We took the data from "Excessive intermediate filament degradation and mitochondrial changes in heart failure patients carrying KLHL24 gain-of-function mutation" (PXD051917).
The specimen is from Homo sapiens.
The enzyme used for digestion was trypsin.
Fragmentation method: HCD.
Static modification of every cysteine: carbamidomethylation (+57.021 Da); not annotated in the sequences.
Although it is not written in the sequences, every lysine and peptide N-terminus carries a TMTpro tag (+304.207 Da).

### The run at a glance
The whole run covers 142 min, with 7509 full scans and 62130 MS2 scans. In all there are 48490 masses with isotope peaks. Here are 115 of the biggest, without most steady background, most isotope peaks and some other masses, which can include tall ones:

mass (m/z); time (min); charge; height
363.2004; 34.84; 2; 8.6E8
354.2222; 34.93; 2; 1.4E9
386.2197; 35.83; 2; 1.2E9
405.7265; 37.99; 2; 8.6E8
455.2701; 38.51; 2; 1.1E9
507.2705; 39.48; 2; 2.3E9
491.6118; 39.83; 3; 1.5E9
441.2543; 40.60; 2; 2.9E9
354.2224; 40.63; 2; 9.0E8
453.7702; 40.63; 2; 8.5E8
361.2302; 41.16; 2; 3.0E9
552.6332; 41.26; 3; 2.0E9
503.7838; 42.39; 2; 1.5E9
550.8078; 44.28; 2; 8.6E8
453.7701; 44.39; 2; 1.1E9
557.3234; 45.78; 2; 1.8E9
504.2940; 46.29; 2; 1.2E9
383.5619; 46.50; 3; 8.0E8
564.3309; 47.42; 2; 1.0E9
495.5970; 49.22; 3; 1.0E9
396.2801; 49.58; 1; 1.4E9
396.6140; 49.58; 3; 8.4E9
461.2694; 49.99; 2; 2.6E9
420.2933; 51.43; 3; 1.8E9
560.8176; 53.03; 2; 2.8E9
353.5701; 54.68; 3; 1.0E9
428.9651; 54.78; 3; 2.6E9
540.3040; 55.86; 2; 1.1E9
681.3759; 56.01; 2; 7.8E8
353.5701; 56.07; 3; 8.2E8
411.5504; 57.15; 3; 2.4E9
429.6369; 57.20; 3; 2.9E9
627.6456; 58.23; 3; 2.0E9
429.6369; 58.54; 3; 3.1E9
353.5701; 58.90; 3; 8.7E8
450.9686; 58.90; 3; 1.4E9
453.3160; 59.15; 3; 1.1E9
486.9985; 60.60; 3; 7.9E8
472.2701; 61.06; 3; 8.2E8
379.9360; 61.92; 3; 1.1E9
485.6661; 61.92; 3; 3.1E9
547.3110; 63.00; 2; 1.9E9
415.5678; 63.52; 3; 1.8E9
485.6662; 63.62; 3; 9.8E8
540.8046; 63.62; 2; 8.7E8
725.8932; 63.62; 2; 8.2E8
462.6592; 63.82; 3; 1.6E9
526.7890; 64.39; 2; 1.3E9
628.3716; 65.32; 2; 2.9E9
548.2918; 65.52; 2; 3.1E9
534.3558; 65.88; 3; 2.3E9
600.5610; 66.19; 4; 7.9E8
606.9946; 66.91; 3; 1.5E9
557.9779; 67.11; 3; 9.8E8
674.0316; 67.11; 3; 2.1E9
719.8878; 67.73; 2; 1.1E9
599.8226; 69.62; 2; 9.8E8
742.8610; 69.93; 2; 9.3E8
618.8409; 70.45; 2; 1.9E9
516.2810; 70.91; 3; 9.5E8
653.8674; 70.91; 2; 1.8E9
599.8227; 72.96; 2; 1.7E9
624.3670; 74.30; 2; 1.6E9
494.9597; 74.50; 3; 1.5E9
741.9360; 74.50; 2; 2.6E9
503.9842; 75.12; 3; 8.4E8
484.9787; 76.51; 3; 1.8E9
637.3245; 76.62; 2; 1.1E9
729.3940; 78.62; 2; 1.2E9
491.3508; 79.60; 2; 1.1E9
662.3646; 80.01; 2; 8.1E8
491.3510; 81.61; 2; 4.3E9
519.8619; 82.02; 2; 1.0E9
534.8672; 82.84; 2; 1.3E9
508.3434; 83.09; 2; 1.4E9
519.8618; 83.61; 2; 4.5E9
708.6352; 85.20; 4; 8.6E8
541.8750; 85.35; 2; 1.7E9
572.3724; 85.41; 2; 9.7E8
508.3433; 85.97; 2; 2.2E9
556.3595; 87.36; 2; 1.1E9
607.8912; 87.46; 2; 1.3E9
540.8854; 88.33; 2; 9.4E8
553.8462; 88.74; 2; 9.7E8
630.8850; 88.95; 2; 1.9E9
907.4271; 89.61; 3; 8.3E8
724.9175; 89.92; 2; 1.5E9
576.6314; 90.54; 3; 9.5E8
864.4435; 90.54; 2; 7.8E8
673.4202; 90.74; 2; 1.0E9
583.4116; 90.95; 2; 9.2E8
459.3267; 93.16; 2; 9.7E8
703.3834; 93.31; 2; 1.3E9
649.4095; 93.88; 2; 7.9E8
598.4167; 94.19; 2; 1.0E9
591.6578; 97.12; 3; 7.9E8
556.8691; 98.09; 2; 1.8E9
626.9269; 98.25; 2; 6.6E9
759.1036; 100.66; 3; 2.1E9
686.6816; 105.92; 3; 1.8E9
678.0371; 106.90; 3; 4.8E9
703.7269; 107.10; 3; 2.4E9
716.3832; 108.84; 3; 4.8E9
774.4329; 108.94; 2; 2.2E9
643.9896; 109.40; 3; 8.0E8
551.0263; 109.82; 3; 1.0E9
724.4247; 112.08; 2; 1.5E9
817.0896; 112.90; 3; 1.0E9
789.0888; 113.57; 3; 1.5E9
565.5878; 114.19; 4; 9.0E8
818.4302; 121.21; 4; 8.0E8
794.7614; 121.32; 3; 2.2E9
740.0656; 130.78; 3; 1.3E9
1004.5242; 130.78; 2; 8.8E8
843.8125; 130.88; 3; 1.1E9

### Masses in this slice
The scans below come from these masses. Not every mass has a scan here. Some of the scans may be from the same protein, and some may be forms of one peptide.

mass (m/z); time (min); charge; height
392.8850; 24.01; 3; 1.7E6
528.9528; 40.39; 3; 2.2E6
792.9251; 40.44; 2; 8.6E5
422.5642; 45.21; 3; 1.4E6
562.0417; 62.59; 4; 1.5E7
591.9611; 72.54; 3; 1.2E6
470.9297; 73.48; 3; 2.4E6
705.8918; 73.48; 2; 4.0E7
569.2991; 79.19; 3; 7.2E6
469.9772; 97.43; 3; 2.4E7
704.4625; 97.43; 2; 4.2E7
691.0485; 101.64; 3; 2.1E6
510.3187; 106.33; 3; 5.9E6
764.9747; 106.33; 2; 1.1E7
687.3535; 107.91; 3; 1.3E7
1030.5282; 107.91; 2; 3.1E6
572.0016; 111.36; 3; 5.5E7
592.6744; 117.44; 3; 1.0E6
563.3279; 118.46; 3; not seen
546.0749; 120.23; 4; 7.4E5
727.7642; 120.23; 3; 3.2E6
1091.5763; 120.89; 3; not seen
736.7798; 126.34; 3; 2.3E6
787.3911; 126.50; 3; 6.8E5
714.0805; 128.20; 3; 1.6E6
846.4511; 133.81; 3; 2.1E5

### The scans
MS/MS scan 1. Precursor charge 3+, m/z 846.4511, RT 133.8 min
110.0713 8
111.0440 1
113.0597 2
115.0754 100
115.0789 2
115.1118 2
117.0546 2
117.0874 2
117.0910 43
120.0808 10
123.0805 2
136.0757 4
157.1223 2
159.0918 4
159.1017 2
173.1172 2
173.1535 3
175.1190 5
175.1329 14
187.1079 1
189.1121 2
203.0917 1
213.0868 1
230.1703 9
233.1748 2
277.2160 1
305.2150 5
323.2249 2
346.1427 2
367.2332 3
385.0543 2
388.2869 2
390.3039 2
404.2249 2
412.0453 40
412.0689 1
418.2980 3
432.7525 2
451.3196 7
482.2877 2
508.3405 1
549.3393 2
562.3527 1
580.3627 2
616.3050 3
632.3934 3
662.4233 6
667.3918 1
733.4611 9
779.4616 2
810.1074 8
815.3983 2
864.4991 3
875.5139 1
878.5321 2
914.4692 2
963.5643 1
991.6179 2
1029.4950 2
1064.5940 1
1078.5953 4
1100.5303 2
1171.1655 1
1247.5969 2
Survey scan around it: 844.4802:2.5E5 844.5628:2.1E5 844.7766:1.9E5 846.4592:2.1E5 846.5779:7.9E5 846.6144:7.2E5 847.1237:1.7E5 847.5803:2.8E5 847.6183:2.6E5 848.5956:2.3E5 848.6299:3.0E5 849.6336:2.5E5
Ranked matches:
* MLIAMVDVIFADVAQPDQTR, 0.99
Fragment assignments: immonium F at 120.0808, y1 at 175.1190, cleaved tag at 305.2150, y3 at 404.2249, b2 at 549.3393, y5 at 616.3050, b3 at 662.4233, b4 at 733.4611, y7 at 815.3983, b5 at 864.4991, y8 at 914.4692, b6 at 963.5643, y9 at 1029.4950, b7 at 1078.5953, y10 at 1100.5303, y11 at 1247.5969

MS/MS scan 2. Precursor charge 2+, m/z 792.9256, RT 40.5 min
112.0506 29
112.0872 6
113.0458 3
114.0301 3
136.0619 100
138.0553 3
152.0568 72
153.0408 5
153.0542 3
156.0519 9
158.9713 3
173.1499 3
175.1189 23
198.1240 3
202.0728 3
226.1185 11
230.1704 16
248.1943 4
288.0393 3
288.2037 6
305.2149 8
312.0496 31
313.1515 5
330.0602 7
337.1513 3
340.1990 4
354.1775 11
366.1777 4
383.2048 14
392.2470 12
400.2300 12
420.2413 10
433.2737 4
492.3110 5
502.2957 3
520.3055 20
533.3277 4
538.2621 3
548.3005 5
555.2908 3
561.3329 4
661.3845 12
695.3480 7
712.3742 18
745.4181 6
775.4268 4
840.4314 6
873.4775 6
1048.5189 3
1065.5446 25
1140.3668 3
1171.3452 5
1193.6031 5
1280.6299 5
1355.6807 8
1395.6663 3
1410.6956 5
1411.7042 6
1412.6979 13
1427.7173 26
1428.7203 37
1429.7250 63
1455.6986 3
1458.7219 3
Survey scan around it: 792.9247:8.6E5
Ranked matches:
* SQPQQPSQPQR, 0.99
Fragment assignments: immonium R-NH3 at 112.0872, y1 at 175.1189, cleaved tag at 305.2149, int. QPS at 313.1515, int. QPQ at 354.1775, y3-NH3 at 383.2048, b1 at 392.2470, y3 at 400.2300, a2 at 492.3110, b2-H2O at 502.2957, b2 at 520.3055, int. PQQPS at 538.2621, y6-NH3 at 695.3480, y6 at 712.3742, b4 at 745.4181, y7 at 840.4314, b5 at 873.4775, y9-NH3 at 1048.5189, y9 at 1065.5446, y10 at 1193.6031

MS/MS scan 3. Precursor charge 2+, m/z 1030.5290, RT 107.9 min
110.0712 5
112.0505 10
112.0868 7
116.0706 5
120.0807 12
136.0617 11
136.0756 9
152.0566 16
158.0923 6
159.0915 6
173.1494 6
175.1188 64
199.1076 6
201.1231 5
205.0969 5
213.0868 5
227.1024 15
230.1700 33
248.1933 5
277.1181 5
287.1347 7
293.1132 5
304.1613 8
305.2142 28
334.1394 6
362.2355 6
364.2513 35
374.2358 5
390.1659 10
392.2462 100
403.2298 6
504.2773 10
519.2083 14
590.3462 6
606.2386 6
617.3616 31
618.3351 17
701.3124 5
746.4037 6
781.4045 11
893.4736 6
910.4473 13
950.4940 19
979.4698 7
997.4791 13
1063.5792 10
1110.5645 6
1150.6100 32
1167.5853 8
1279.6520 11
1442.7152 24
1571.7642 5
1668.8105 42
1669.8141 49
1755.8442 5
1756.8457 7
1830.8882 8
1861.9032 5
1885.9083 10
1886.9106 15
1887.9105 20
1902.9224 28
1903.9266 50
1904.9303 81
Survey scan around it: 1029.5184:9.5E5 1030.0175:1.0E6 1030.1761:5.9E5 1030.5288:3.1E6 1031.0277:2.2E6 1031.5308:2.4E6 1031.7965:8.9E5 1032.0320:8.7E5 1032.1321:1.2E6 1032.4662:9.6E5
Ranked matches:
* SPEYESLGFELTVER, 0.99
Fragment assignments: immonium R-NH3 at 112.0868, immonium F at 120.0807, immonium Y at 136.0756, y1-NH3 at 158.0923, y1 at 175.1188, int. PE-CO at 199.1076, int. SL at 201.1231, int. GF at 205.0969, int. PE at 227.1024, int. FE at 277.1181, y2-NH3 at 287.1347, int. EY at 293.1132, y2 at 304.1613, cleaved tag at 305.2142, int. GFE at 334.1394, a1 at 364.2513, int. PEY at 390.1659, b1 at 392.2462, y3 at 403.2298, y4 at 504.2773, int. PEYE at 519.2083, a3 at 590.3462, int. PEYES at 606.2386, y5 at 617.3616, b3 at 618.3351, y6 at 746.4037, b4 at 781.4045, y7 at 893.4736, b5 at 910.4473, y8 at 950.4940, b6-H2O at 979.4698, b6 at 997.4791, y9 at 1063.5792, b7 at 1110.5645, y10 at 1150.6100, b8 at 1167.5853, y11 at 1279.6520, y12 at 1442.7152, y13 at 1571.7642, y14 at 1668.8105, y14 isotope at 1669.8141

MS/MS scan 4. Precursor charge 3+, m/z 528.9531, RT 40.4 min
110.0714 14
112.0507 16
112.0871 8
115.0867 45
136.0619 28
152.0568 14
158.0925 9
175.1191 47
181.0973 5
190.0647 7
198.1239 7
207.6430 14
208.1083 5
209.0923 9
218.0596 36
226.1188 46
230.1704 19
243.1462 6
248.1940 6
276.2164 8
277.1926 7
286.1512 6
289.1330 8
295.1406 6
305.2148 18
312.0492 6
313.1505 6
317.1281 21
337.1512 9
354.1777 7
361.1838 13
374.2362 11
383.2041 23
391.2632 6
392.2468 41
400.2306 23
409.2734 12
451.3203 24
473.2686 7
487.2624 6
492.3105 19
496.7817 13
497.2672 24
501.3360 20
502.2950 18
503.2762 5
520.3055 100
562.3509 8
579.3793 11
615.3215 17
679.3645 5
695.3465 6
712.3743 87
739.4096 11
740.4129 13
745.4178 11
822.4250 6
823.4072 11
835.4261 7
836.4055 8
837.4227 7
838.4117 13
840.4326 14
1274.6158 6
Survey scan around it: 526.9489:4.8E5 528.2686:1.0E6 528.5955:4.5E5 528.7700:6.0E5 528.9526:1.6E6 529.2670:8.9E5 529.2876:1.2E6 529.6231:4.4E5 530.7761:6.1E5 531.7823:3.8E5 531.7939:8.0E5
Same neutral mass as scan 2, at another charge and at about the same time. Recurring here: that scan's b1, b2, b4, y1, y3, y6 and y7.
Ranked matches:
* SQPQQPSQPQR, 0.99
Fragment assignments: immonium R-NH3 at 112.0871, y1-NH3 at 158.0925, y1 at 175.1191, int. QP-CO at 198.1239, int. QP at 226.1188, y2-NH3 at 286.1512, int. QPS-H2O at 295.1406, cleaved tag at 305.2148, int. QPS at 313.1505, int. QPQ at 354.1777, y3-NH3 at 383.2041, b1 at 392.2468, y3 at 400.2306, a2 at 492.3105, b2-H2O at 502.2950, b2-NH3 at 503.2762, b2 at 520.3055, y5 at 615.3215, y6-NH3 at 695.3465, y6 at 712.3743, b4 at 745.4178, y7-H2O at 822.4250, y7-NH3 at 823.4072, y7 at 840.4326

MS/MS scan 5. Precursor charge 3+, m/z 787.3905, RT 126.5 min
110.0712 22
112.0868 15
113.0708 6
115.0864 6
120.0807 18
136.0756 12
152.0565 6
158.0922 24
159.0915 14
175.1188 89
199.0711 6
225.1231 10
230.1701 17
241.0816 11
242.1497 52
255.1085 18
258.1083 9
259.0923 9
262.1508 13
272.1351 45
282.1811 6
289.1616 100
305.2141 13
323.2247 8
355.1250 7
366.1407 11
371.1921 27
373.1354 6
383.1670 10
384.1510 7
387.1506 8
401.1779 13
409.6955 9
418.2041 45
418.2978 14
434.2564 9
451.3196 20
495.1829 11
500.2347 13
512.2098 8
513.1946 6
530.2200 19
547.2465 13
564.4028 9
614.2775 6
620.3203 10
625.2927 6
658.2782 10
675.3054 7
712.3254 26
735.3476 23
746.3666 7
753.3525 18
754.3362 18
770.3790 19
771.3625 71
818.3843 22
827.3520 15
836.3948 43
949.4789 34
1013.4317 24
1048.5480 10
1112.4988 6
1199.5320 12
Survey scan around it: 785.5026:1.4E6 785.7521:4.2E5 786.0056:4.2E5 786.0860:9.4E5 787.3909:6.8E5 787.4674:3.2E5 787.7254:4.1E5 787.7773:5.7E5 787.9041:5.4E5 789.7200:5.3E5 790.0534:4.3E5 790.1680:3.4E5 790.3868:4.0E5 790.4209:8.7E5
Ranked matches:
* EGEDTLVLSVWDSYAESR, 0.99
Fragment assignments: immonium R-NH3 at 112.0868, immonium Y at 136.0756, y1-NH3 at 158.0922, immonium W at 159.0915, y1 at 175.1188, y2 at 262.1508, cleaved tag at 305.2141, b1 at 434.2564, b3 at 620.3203, y5 at 625.2927, y6 at 712.3254, b4 at 735.3476, b5-H2O at 818.3843, y7 at 827.3520, b5 at 836.3948, b6 at 949.4789, y8 at 1013.4317, b7 at 1048.5480, y9 at 1112.4988, y10 at 1199.5320

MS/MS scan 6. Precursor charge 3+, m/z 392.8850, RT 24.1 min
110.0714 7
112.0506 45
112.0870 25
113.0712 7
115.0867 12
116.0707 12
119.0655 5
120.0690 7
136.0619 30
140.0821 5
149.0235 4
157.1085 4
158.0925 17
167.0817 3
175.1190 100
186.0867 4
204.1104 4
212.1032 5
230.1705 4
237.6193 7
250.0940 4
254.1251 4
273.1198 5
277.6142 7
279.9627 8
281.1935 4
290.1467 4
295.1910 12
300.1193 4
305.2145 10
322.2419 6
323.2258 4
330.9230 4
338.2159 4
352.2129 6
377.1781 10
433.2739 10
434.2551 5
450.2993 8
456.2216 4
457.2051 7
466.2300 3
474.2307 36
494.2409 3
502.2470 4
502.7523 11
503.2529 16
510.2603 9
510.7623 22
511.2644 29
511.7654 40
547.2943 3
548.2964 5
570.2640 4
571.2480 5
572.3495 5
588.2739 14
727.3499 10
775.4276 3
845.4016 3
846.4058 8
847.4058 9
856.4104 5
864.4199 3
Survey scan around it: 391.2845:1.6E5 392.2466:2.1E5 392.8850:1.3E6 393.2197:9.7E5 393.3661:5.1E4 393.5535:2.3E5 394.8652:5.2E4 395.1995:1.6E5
Ranked matches:
* QRNPSDR, 0.99
Fragment assignments: immonium R-NH3 at 112.0870, y1-H2O at 157.1085, y1-NH3 at 158.0925, y1 at 175.1190, y4++ at 237.6193, y2-NH3 at 273.1198, y2 at 290.1467, b2++ at 295.1910, int. PSD at 300.1193, cleaved tag at 305.2145, b3++ at 352.2129, y3 at 377.1781, b1 at 433.2739, y4-H2O at 456.2216, y4-NH3 at 457.2051, y4 at 474.2307, y5-H2O at 570.2640, y5-NH3 at 571.2480, b2-NH3 at 572.3495, y5 at 588.2739, y6-NH3 at 727.3499

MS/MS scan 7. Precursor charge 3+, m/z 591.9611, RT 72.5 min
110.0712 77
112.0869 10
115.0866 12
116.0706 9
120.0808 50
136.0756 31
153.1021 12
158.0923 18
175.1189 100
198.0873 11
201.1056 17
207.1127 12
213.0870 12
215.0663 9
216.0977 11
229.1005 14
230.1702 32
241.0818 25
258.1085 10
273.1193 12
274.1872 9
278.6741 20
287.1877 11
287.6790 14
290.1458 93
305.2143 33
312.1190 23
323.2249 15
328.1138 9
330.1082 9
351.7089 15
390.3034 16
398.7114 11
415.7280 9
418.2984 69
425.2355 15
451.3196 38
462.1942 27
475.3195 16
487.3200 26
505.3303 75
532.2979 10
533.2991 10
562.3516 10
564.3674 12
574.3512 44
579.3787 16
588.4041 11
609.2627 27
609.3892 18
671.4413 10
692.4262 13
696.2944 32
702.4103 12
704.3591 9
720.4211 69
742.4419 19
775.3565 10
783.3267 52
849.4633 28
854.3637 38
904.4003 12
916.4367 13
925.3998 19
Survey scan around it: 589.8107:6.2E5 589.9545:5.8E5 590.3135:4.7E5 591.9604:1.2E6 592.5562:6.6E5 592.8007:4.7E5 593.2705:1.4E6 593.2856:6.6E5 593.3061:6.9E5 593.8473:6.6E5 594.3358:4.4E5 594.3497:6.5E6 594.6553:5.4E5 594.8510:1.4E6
Ranked matches:
* LSSQEAASSFGDDR, 0.90
Fragment assignments: immonium R-NH3 at 112.0869, immonium F at 120.0808, y1-NH3 at 158.0923, y1 at 175.1189, int. SQ-H2O at 198.0873, int. SQ at 216.0977, int. QE at 258.1085, y2-NH3 at 273.1193, y2 at 290.1458, cleaved tag at 305.2143, a1 at 390.3034, b1 at 418.2984, y4 at 462.1942, b2-H2O at 487.3200, b2 at 505.3303, a3 at 564.3674, b3-H2O at 574.3512, y5 at 609.2627, a4 at 692.4262, y6 at 696.2944, b4-H2O at 702.4103, b4 at 720.4211, y7 at 783.3267, b5 at 849.4633, y8 at 854.3637, y9 at 925.3998

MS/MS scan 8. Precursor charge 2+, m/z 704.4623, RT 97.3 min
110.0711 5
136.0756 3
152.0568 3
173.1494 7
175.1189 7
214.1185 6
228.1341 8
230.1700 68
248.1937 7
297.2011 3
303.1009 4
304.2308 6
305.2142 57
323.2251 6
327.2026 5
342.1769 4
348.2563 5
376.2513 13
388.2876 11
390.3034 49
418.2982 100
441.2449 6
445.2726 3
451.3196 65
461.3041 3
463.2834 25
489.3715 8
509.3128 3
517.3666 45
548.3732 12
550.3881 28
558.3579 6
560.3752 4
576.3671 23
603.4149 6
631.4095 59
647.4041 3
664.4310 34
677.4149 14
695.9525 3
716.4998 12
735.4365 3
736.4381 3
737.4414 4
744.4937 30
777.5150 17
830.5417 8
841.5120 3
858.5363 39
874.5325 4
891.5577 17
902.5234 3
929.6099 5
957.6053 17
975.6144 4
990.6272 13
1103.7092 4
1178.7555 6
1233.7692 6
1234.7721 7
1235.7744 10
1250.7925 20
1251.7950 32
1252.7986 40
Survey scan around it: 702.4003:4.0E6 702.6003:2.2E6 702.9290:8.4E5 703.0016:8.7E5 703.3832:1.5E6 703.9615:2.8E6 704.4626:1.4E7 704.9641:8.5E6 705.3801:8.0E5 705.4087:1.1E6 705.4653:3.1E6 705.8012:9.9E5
Ranked matches:
* LVNLNVK, 0.99
Fragment assignments: int. VN at 214.1185, int. NL at 228.1341, cleaved tag at 305.2142, int. VNL at 327.2026, int. NLN at 342.1769, a1 at 390.3034, b1 at 418.2982, int. VNLN at 441.2449, y1 at 451.3196, a2 at 489.3715, b2 at 517.3666, y2 at 550.3881, a3 at 603.4149, b3 at 631.4095, y3-NH3 at 647.4041, y3 at 664.4310, precursor-NH3++ at 695.9525, a4 at 716.4998, b4 at 744.4937, y4 at 777.5150, a5 at 830.5417, b5-NH3 at 841.5120, b5 at 858.5363, y5-NH3 at 874.5325, y5 at 891.5577, a6 at 929.6099, b6 at 957.6053, y6 at 990.6272

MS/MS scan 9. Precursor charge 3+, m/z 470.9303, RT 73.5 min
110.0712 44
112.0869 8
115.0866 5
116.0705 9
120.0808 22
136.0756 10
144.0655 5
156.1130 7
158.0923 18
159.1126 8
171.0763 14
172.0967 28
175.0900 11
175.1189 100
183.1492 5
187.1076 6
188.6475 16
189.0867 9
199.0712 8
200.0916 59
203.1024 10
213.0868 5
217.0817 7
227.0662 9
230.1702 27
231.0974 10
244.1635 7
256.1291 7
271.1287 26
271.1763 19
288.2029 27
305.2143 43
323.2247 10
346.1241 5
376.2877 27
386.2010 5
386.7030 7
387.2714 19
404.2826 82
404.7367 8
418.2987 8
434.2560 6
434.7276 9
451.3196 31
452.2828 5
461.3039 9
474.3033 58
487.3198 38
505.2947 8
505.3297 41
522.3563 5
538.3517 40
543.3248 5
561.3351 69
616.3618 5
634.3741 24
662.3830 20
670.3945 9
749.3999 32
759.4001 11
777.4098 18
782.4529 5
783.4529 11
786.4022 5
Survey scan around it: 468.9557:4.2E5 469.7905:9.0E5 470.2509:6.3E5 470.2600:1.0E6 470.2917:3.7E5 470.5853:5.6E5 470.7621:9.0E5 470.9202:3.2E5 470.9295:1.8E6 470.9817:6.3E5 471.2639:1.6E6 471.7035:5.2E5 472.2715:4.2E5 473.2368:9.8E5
Ranked matches:
* VTEDTSSVLR, 0.99
Fragment assignments: immonium R-NH3 at 112.0869, y1-NH3 at 158.0923, int. SV-CO at 159.1126, int. TS-H2O at 171.0763, y1 at 175.1189, int. SV at 187.1076, int. TS at 189.0867, int. DT-H2O at 199.0712, int. TE-CO at 203.1024, int. TE-H2O at 213.0868, int. DT at 217.0817, int. TE at 231.0974, y2-NH3 at 271.1763, y2 at 288.2029, cleaved tag at 305.2143, int. TED at 346.1241, a1 at 376.2877, y3 at 387.2714, b1 at 404.2826, y4 at 474.3033, b2-H2O at 487.3198, b2 at 505.3297, y5-H2O at 543.3248, y5 at 561.3351, b3-H2O at 616.3618, b3 at 634.3741, y6 at 662.3830, b4 at 749.3999, y7-H2O at 759.4001, y7 at 777.4098

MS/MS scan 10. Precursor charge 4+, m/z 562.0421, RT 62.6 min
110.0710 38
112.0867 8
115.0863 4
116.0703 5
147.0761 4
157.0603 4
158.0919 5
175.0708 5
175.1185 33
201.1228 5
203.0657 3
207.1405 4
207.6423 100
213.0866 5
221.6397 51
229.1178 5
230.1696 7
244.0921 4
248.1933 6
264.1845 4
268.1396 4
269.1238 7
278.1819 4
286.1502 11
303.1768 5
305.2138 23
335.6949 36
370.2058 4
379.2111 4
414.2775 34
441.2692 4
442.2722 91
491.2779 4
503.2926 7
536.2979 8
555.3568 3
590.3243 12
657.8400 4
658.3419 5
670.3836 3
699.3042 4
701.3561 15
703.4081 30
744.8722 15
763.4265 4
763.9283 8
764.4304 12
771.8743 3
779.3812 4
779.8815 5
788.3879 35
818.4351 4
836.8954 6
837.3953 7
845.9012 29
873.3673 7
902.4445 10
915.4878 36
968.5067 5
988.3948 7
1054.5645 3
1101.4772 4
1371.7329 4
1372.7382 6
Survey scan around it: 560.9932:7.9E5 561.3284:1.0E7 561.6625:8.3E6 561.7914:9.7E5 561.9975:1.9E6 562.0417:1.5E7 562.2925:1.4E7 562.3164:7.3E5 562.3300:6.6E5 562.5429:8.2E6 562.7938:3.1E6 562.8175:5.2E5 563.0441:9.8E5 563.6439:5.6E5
Ranked matches:
* HLDSSSNERPDISSIQR, 0.99
Fragment assignments: immonium H at 110.0710, immonium R-NH3 at 112.0867, int. SS-CO at 147.0761, int. SS-H2O at 157.0603, y1-NH3 at 158.0919, int. SS at 175.0708, y1 at 175.1185, int. IS at 201.1228, int. DS at 203.0657, int. PD at 213.0866, b1++ at 221.6397, int. LD at 229.1178, int. NE at 244.0921, b2++ at 278.1819, y2-NH3 at 286.1502, y2 at 303.1768, cleaved tag at 305.2138, b3++ at 335.6949, b4-H2O++ at 370.2058, b4++ at 379.2111, a1 at 414.2775, b1 at 442.2722, y4 at 503.2926, y9++ at 536.2979, b2 at 555.3568, y5 at 590.3243, y11++ at 657.8400, y11++ isotope at 658.3419, b3 at 670.3836, y12++ at 701.3561, y6 at 703.4081, y13++ at 744.8722, b11++ at 771.8743, y14-H2O++ at 779.3812, y14-NH3++ at 779.8815, y14++ at 788.3879, y7 at 818.4351, y15-H2O++ at 836.8954, y15-NH3++ at 837.3953, y15++ at 845.9012, y16++ at 902.4445, y8 at 915.4878, y9-NH3 at 1054.5645

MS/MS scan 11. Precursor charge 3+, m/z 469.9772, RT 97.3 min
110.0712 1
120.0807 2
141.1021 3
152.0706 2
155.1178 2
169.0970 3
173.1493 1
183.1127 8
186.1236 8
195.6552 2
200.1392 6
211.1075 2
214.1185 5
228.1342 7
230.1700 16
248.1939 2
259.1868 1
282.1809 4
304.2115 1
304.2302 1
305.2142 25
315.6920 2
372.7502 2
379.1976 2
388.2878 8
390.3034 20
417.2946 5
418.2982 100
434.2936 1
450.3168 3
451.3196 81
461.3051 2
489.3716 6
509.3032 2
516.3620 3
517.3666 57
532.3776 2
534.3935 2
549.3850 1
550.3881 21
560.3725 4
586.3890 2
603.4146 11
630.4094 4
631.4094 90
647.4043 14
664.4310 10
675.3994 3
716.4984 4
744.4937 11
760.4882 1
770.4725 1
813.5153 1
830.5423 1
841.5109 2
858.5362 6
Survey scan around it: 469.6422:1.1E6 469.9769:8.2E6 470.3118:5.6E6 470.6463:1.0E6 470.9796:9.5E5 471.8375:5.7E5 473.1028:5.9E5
The same neutral mass as scan 8, at another charge and at about the same time. Recurring here: that scan's b1, b2, b3, b4, b5, y1, y2 and y3.
Ranked matches:
* LVNLNVK, 0.99
Fragment assignments: int. VN-CO at 186.1236, int. NL-CO at 200.1392, int. VN at 214.1185, int. NL at 228.1342, cleaved tag at 305.2142, a1 at 390.3034, b1 at 418.2982, y1-NH3 at 434.2936, y1 at 451.3196, a2 at 489.3716, b2 at 517.3666, y2-H2O at 532.3776, y2 at 550.3881, a3 at 603.4146, b3 at 631.4094, y3-NH3 at 647.4043, y3 at 664.4310, a4 at 716.4984, b4 at 744.4937, y4-NH3 at 760.4882, a5 at 830.5423, b5-NH3 at 841.5109, b5 at 858.5362

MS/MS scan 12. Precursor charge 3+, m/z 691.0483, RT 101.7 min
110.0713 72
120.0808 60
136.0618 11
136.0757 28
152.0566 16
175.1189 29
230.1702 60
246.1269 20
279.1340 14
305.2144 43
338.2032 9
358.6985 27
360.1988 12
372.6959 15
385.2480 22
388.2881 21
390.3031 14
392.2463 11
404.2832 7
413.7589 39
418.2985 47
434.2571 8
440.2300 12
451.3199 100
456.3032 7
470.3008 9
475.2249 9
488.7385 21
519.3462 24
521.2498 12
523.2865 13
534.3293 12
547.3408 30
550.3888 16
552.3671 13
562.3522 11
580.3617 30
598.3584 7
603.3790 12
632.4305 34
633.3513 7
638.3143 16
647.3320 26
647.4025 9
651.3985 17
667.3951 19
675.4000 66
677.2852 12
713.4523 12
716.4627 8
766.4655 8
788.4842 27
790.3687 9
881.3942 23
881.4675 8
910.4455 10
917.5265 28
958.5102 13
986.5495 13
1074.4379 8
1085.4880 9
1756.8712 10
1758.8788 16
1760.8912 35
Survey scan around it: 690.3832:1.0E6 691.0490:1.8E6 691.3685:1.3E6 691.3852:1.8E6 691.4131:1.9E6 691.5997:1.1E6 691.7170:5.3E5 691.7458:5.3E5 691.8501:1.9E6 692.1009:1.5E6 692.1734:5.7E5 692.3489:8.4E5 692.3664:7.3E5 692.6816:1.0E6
Ranked matches:
* KNFYFLEMNTR, 0.70
* something else, 0.30
Fragment assignments: immonium F at 120.0808, immonium Y at 136.0757, y1 at 175.1189, cleaved tag at 305.2144, y4 at 521.2498, y7 at 910.4455
Likely interfering peptide: SMDQDFGVVKEEISDDNAR (4+, m/z 691.60): y3 at 360.1988, y4 at 475.2249, b2 at 523.2865, b3 at 638.3143, y6 at 677.2852, y7 at 790.3687, b5 at 881.3942, b7 at 1085.4880

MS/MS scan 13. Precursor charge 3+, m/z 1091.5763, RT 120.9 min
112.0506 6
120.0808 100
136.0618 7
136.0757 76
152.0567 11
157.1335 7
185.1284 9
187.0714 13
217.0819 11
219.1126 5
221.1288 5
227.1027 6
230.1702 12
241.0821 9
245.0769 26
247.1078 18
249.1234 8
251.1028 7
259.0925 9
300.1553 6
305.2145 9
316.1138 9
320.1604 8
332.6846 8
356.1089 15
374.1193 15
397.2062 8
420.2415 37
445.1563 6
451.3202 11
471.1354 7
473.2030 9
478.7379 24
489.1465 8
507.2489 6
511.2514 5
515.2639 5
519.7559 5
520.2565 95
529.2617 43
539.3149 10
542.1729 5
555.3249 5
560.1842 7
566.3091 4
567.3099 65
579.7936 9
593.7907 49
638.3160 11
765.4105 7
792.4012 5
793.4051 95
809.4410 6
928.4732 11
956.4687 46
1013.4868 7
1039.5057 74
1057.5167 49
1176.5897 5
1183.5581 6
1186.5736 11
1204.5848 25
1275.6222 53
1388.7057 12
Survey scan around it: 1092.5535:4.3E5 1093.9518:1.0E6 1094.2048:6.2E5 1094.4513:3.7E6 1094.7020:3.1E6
Ranked matches: unidentified

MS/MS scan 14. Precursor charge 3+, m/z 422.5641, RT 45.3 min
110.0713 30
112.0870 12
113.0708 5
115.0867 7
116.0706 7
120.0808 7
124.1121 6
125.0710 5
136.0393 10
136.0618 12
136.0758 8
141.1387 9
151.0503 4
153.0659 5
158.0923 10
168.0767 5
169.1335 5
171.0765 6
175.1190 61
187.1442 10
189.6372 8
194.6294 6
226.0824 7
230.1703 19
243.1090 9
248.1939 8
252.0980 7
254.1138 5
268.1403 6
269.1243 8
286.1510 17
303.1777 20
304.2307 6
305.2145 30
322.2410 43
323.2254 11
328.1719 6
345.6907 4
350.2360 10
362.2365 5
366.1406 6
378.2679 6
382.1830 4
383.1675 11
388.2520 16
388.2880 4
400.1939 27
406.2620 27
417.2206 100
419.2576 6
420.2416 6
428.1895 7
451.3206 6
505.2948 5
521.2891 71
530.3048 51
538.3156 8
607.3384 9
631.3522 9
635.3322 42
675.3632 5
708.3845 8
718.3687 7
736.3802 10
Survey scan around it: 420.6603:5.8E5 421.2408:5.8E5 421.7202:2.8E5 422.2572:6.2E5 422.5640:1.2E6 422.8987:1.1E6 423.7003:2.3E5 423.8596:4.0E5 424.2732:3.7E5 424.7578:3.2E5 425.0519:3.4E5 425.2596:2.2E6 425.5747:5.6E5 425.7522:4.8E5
Ranked matches:
* TDNTLNQR, 0.99
Fragment assignments: immonium R-NH3 at 112.0870, y1-NH3 at 158.0923, y1 at 175.1190, int. NQ at 243.1090, y2-NH3 at 286.1510, y2 at 303.1777, cleaved tag at 305.2145, a1 at 378.2679, y3-NH3 at 400.1939, b1 at 406.2620, y3 at 417.2206, b2 at 521.2891, y4 at 530.3048, a3 at 607.3384, y5 at 631.3522, b3 at 635.3322, a4 at 708.3845, b4-H2O at 718.3687, b4 at 736.3802

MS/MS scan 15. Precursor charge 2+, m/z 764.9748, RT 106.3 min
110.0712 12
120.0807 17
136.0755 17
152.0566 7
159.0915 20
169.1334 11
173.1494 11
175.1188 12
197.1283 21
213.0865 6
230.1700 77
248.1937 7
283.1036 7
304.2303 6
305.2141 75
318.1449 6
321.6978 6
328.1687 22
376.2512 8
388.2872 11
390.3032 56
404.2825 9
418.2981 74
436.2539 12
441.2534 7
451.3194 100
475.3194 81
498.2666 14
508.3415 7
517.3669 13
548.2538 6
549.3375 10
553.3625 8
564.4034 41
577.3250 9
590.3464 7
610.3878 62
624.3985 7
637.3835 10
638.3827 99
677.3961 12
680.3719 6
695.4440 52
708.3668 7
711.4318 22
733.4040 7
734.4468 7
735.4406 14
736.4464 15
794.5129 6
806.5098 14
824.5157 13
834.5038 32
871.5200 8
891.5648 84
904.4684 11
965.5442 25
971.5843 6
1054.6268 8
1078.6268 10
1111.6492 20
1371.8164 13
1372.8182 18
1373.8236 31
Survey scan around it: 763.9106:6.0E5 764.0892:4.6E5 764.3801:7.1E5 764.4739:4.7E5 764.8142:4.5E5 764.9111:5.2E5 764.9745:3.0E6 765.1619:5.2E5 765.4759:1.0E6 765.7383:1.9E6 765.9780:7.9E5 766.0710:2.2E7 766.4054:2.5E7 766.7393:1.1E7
Ranked matches:
* IGYPVMIK, 0.99
Fragment assignments: immonium Y at 136.0755, int. PV-CO at 169.1334, int. PV at 197.1283, cleaved tag at 305.2141, int. GYP at 318.1449, int. PVM at 328.1687, a1 at 390.3032, b1 at 418.2981, int. PVMI at 441.2534, y1 at 451.3194, b2 at 475.3194, y2 at 564.4034, a3 at 610.3878, b3 at 638.3827, y3 at 695.4440, b4 at 735.4406, y4 at 794.5129, a5 at 806.5098, b5 at 834.5038, y5 at 891.5648, b6 at 965.5442, y6 at 1054.6268, b7 at 1078.6268, y7 at 1111.6492

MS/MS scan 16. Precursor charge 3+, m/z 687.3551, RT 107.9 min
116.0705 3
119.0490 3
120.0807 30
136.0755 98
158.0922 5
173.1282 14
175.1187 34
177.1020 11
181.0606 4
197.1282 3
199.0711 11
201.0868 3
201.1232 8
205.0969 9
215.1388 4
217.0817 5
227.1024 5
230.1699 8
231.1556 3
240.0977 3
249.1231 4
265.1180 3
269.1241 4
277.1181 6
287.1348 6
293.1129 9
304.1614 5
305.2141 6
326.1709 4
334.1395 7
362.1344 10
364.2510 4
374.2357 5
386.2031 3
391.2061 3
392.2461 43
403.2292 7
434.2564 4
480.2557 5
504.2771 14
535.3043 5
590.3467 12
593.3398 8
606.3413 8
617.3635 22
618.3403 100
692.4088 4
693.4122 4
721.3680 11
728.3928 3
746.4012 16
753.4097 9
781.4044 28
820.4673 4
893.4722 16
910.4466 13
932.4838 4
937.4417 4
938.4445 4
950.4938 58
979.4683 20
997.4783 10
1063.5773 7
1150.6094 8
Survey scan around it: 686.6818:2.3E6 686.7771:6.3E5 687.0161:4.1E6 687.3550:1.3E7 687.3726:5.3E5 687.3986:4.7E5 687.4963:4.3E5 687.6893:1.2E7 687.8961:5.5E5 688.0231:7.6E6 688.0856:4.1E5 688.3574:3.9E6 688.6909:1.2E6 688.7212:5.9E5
Same neutral mass as scan 3, in a different charge state and at about the same time. Shared peaks include that scan's y3, y4, y5, y6, y7, y8, y9 and y10.
Ranked matches:
* SPEYESLGFELTVER, 0.99
Fragment assignments: immonium F at 120.0807, immonium Y at 136.0755, y1-NH3 at 158.0922, int. SL-CO at 173.1282, y1 at 175.1187, int. GF-CO at 177.1020, int. LT-H2O at 197.1282, int. ES-H2O at 199.0711, int. SL at 201.1232, int. GF at 205.0969, int. LT at 215.1388, int. ES at 217.0817, int. PE at 227.1024, int. FE-CO at 249.1231, int. EY-CO at 265.1180, int. FE at 277.1181, y2-NH3 at 287.1348, int. EY at 293.1129, y2 at 304.1614, cleaved tag at 305.2141, int. GFE at 334.1395, a1 at 364.2510, y3-NH3 at 386.2031, b1 at 392.2461, y3 at 403.2292, y4 at 504.2771, a3 at 590.3467, y5 at 617.3635, b3 at 618.3403, y6-H2O at 728.3928, y6 at 746.4012, a4 at 753.4097, b4 at 781.4044, y7 at 893.4722, b5 at 910.4466, y8-H2O at 932.4838, y8 at 950.4938, b6-H2O at 979.4683, b6 at 997.4783, y9 at 1063.5773, y10 at 1150.6094
Likely interfering peptide: ETADTDTAEQVIASFR (3+, m/z 686.68): y4 at 480.2557, b2 at 535.3043, y5 at 593.3398, b3 at 606.3413, y6 at 692.4088, b4 at 721.3680, y7 at 820.4673, b6 at 937.4417

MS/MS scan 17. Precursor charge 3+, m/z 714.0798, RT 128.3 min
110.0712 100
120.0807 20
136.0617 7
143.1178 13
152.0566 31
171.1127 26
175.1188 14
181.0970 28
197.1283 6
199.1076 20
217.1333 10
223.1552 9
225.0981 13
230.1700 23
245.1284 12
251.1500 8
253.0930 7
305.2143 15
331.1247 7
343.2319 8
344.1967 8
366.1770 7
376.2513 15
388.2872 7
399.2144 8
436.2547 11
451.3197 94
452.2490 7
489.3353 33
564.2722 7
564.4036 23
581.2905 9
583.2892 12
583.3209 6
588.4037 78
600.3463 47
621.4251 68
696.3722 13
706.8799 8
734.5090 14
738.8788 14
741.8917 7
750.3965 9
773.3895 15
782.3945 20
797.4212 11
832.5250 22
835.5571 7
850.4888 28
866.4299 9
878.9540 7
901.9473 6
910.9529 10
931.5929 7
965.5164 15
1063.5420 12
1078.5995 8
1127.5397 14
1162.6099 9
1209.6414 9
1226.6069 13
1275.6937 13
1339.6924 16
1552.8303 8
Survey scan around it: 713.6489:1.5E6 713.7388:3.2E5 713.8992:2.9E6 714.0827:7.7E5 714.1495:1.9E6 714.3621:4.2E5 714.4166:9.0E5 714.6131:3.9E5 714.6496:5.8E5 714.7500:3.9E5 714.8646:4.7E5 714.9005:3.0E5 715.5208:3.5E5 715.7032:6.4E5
Ranked matches:
* ALVPFVMIDHIPNTIR, 0.99
Fragment assignments: immonium H at 110.0712, immonium F at 120.0807, y1 at 175.1188, cleaved tag at 305.2143, int. VPF at 344.1967, int. IDH at 366.1770, b1 at 376.2513, b2 at 489.3353, y5-NH3 at 583.3209, b3 at 588.4037, y5 at 600.3463, b5 at 832.5250, y7 at 850.4888, b6 at 931.5929, y8 at 965.5164, y9 at 1078.5995, y10 at 1209.6414, y13 at 1552.8303
Likely interfering peptide: MM[Oxidation]ITSQDVLHSWAVPTLGLK (4+, m/z 713.65): y1 at 451.3197, y2 at 564.4036, b2 at 583.2892, y3 at 621.4251, b3 at 696.3722, y4 at 734.5090, b4 at 797.4212, y5 at 835.5571, b7 at 1127.5397, b8 at 1226.6069, b9 at 1339.6924

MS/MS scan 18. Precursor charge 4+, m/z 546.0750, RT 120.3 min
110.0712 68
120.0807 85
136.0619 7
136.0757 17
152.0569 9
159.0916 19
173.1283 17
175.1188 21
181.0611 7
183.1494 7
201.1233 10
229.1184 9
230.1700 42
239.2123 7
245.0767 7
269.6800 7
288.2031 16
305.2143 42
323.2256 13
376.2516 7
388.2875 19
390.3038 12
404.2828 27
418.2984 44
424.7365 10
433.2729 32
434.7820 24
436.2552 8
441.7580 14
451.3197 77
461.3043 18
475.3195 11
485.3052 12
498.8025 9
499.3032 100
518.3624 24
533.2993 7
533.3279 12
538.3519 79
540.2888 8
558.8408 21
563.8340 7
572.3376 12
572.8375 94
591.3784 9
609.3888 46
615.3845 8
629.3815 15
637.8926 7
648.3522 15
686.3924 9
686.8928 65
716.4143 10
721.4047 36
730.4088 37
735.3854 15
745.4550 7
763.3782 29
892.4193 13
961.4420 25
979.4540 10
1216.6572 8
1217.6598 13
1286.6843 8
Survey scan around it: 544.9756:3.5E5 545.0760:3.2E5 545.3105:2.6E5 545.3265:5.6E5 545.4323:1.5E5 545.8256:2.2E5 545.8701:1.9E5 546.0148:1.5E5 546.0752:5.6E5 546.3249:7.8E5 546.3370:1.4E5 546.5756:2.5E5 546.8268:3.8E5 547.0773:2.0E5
Ranked matches:
* MKEFLDSLASK, 0.99
Fragment assignments: immonium F at 120.0807, int. SL-CO at 173.1283, int. SL at 201.1233, int. LD at 229.1184, y2++ at 269.6800, cleaved tag at 305.2143, b2++ at 434.7820, b1 at 436.2552, y1 at 451.3197, b3++ at 499.3032, y2 at 538.3519, b4-H2O++ at 563.8340, b4++ at 572.8375, y3-H2O at 591.3784, y3 at 609.3888, b5++ at 629.3815, b6++ at 686.8928, b7-H2O++ at 721.4047, b7++ at 730.4088

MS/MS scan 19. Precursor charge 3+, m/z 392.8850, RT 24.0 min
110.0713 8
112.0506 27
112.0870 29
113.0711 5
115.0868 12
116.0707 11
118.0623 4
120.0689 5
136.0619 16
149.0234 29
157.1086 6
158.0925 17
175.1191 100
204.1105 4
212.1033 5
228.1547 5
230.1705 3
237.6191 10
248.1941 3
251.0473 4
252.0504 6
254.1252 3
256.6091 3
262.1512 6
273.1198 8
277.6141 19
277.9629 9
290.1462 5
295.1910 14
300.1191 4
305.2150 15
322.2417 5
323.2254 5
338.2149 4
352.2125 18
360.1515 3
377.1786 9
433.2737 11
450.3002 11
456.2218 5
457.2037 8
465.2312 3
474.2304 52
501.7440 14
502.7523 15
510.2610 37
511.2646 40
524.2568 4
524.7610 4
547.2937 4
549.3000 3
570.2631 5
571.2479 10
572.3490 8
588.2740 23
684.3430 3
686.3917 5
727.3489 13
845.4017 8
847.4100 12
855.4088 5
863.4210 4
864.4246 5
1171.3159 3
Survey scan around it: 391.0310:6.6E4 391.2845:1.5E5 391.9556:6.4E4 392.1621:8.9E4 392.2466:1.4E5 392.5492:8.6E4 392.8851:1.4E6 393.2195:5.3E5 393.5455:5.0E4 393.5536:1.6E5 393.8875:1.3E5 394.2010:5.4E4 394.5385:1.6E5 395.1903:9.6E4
The same precursor as scan 6 and at about the same time. The peaks in common include that scan's b2++, b3++, y1, y2, y3, y4, y4++ and y5.
Ranked matches:
* QRNPSDR, 0.99
Fragment assignments: immonium R-NH3 at 112.0870, y1-H2O at 157.1086, y1-NH3 at 158.0925, y1 at 175.1191, int. NP at 212.1033, y4++ at 237.6191, y2-NH3 at 273.1198, y2 at 290.1462, b2++ at 295.1910, int. PSD at 300.1191, cleaved tag at 305.2150, b3++ at 352.2125, y3-NH3 at 360.1515, y3 at 377.1786, b1 at 433.2737, y4-H2O at 456.2218, y4-NH3 at 457.2037, y4 at 474.2304, y5-H2O at 570.2631, y5-NH3 at 571.2479, b2-NH3 at 572.3490, y5 at 588.2740, b3-NH3 at 686.3917, y6-NH3 at 727.3489

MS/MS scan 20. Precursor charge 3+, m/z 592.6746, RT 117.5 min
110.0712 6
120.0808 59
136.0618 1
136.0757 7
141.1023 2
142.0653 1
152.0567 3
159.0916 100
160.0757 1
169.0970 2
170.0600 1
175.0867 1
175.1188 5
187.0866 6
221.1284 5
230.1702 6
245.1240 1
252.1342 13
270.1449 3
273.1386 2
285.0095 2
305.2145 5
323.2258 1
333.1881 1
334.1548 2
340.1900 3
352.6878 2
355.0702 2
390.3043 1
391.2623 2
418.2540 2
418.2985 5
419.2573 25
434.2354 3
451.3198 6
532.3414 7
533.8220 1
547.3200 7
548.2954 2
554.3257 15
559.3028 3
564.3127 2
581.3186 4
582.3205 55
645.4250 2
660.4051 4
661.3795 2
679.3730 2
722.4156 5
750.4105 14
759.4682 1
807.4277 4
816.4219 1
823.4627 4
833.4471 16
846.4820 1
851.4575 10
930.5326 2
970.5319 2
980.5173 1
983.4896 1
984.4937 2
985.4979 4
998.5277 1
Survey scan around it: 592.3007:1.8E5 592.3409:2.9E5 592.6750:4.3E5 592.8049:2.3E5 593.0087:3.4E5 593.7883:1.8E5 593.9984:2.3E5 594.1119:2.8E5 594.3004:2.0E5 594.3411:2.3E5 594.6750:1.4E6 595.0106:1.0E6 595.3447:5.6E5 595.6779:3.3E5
Ranked matches:
* LNLNGNWLLTASR, 0.99
Fragment assignments: immonium W at 159.0916, y1 at 175.1188, y2-NH3 at 245.1240, cleaved tag at 305.2145, y3 at 333.1881, a1 at 390.3043, b1 at 418.2985, y4 at 434.2354, b2 at 532.3414, y5 at 547.3200, b3 at 645.4250, y6 at 660.4051, b4 at 759.4682, y7 at 846.4820, b6 at 930.5326

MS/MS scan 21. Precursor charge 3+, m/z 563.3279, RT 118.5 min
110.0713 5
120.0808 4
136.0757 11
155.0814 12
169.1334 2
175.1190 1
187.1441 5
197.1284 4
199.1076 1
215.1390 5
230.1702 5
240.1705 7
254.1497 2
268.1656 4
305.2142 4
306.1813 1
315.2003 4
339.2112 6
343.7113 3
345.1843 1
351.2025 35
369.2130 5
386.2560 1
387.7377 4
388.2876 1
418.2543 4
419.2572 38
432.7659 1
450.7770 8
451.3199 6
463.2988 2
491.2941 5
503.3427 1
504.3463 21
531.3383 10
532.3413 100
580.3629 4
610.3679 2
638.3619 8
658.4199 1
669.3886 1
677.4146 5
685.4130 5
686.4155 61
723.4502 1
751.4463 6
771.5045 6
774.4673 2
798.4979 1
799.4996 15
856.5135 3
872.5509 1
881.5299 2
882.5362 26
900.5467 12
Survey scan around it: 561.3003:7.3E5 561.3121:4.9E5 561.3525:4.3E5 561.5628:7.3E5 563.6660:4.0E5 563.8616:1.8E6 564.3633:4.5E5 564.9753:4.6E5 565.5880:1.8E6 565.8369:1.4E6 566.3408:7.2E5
Ranked matches:
* WFLYPPEK, 0.90
Fragment assignments: immonium F at 120.0808, immonium Y at 136.0757, cleaved tag at 305.2142, y3++ at 339.2112, y4++ at 387.7377, y1 at 451.3199, a1 at 463.2988, b1 at 491.2941, y2 at 580.3629, a2 at 610.3679, b2 at 638.3619, y3 at 677.4146, a3 at 723.4502, b3 at 751.4463, y4 at 774.4673

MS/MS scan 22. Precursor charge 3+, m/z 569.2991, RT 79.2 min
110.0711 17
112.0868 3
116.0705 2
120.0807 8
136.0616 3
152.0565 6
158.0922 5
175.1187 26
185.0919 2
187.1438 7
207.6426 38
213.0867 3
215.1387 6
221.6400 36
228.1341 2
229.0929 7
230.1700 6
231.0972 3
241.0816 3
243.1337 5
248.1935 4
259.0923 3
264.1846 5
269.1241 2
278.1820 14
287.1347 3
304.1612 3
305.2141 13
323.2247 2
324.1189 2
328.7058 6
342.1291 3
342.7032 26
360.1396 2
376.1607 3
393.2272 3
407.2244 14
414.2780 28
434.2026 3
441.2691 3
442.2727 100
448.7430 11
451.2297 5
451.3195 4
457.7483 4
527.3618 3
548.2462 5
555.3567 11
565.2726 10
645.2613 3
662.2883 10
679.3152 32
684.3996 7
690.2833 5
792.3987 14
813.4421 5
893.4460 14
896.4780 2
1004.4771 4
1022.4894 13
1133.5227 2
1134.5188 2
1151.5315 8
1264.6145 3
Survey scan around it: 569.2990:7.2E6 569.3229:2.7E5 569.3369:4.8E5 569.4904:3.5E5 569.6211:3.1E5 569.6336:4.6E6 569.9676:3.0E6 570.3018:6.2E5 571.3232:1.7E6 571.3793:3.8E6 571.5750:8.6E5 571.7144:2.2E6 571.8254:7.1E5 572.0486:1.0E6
Ranked matches:
* HLEETINNFER, 0.99
Fragment assignments: immonium H at 110.0711, immonium R-NH3 at 112.0868, immonium F at 120.0807, y1-NH3 at 158.0922, y1 at 175.1187, int. TI-CO at 187.1438, int. ET-H2O at 213.0867, int. TI at 215.1387, b1++ at 221.6400, int. IN at 228.1341, int. NN at 229.0929, int. ET at 231.0972, int. EE-H2O at 241.0816, int. LE at 243.1337, int. EE at 259.0923, b2++ at 278.1820, y2-NH3 at 287.1347, y2 at 304.1612, cleaved tag at 305.2141, int. EET-H2O at 342.1291, b3++ at 342.7032, int. EET at 360.1396, int. NNF at 376.1607, b4++ at 407.2244, a1 at 414.2780, y3-NH3 at 434.2026, b1 at 442.2727, b5-H2O++ at 448.7430, y3 at 451.2297, b5++ at 457.7483, a2 at 527.3618, y4-NH3 at 548.2462, b2 at 555.3567, y4 at 565.2726, y5-NH3 at 662.2883, y5 at 679.3152, b3 at 684.3996, y6 at 792.3987, b4 at 813.4421, y7 at 893.4460, b5-H2O at 896.4780, y8-H2O at 1004.4771, y8 at 1022.4894, y9-H2O at 1133.5227, y9-H2O isotope at 1134.5188, y9 at 1151.5315, y10 at 1264.6145

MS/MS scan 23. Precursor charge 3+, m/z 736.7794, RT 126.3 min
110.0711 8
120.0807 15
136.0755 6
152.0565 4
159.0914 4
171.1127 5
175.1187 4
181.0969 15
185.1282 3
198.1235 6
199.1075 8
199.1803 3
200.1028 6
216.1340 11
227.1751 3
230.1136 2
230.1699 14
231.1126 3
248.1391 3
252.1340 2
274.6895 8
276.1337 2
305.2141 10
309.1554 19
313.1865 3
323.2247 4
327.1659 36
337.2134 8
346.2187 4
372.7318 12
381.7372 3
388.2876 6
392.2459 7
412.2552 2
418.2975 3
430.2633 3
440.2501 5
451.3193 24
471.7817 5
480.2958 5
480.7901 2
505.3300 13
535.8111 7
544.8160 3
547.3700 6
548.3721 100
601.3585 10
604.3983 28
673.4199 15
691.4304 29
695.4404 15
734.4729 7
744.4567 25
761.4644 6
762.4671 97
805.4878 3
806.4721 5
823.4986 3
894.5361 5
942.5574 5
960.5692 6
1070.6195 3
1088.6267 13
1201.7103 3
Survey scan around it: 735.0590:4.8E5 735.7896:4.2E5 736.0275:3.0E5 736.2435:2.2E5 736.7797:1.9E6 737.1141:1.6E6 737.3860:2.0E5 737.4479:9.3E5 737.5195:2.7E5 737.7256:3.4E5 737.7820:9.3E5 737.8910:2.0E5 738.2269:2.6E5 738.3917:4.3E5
Ranked matches:
* SLVSAPTQILAQFPK, 0.99
Fragment assignments: immonium F at 120.0807, int. PT-CO at 171.1127, int. PT-H2O at 181.0969, int. LA at 185.1282, int. PT at 199.1075, int. IL-CO at 199.1803, int. AQ at 200.1028, int. IL at 227.1751, int. TQ at 230.1136, int. QF-CO at 248.1391, y2++ at 274.6895, int. QF at 276.1337, cleaved tag at 305.2141, int. PTQ-H2O at 309.1554, int. LAQ at 313.1865, int. PTQ at 327.1659, b1 at 392.2459, y4++ at 412.2552, int. PTQI at 440.2501, y1 at 451.3193, b2 at 505.3300, y2 at 548.3721, b3 at 604.3983, b4-H2O at 673.4199, b4 at 691.4304, y3 at 695.4404, a5 at 734.4729, b5-H2O at 744.4567, b5 at 762.4671, y4-H2O at 805.4878, y4-NH3 at 806.4721, y4 at 823.4986, y5 at 894.5361, b7-H2O at 942.5574, b7 at 960.5692, b8-H2O at 1070.6195, b8 at 1088.6267, b9 at 1201.7103

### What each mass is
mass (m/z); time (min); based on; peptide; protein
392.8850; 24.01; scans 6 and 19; QRNPSDR; CIBAR1
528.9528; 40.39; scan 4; SQPQQPSQPQR; EMSY
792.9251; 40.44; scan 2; SQPQQPSQPQR; EMSY
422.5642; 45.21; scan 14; TDNTLNQR; PTBP2
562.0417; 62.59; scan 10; HLDSSSNERPDISSIQR; NT5C2
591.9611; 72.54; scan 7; LSSQEAASSFGDDR; PCCA
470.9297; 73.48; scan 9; VTEDTSSVLR; PCCA
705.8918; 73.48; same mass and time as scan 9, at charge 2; VTEDTSSVLR; PCCA
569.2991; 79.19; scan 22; HLEETINNFER; CIBAR1
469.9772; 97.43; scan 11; LVNLNVK; PTBP2
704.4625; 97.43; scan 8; LVNLNVK; PTBP2
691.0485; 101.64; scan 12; KNFYFLEMNTR (uncertain); PCCA, if the peptide is right
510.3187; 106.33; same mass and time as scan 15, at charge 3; IGYPVMIK; PCCA (or a close relative)
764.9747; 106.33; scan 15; IGYPVMIK; PCCA (or a close relative)
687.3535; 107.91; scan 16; SPEYESLGFELTVER; NT5C2
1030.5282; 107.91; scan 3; SPEYESLGFELTVER; NT5C2
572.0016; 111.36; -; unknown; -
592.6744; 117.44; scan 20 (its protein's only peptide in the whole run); LNLNGNWLLTASR; WDR33 (rests on one peptide)
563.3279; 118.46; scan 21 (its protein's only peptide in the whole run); WFLYPPEK; JMJD8 (rests on one peptide)
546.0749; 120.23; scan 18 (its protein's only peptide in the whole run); MKEFLDSLASK; QRICH1 (rests on one peptide)
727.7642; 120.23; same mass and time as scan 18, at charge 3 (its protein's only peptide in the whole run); MKEFLDSLASK; QRICH1 (rests on one peptide)
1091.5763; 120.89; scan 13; unknown; -
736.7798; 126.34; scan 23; SLVSAPTQILAQFPK; EMSY
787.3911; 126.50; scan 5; EGEDTLVLSVWDSYAESR; THADA
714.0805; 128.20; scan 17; ALVPFVMIDHIPNTIR; THADA
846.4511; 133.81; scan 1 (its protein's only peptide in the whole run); MLIAMVDVIFADVAQPDQTR; FBL (rests on one peptide)

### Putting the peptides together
- Scans 2, 4 and 23: 2 peptides of BRCA2-interacting transcriptional repressor EMSY (EMSY, Q7Z589). These scans cover residues 388-402 and 857-867 of its 1322 residues.
- Scans 3, 10 and 16: 2 peptides of Cytosolic purine 5'-nucleotidase (NT5C2, P49902). These scans cover residues 62-76 and 405-421 of its 561 residues.
- Scans 5 and 17: 2 peptides of tRNA (32-2'-O)-methyltransferase regulator THADA (THADA, Q6YHU6). These scans cover residues 1369-1384 and 1925-1942 of its 1953 residues.
- Scans 6, 19 and 22: 2 peptides of CBY1-interacting BAR domain-containing protein 1 (CIBAR1, A1XBS5). These scans cover residues 135-141 and 164-174 of its 289 residues.
- Scans 7, 9 and 15: 3 peptides of Propionyl-CoA carboxylase alpha chain, mitochondrial (PCCA, P05165). These scans cover residues 212-219, 244-257 and 654-663 of its 728 residues. 1 of the peptides could also come from a close relative. Scan 12 may belong here too.
- Scans 8, 11 and 14: 2 peptides of Polypyrimidine tract-binding protein 2 (PTBP2, Q9UKA9). These scans cover residues 138-145 and 257-263 of its 531 residues.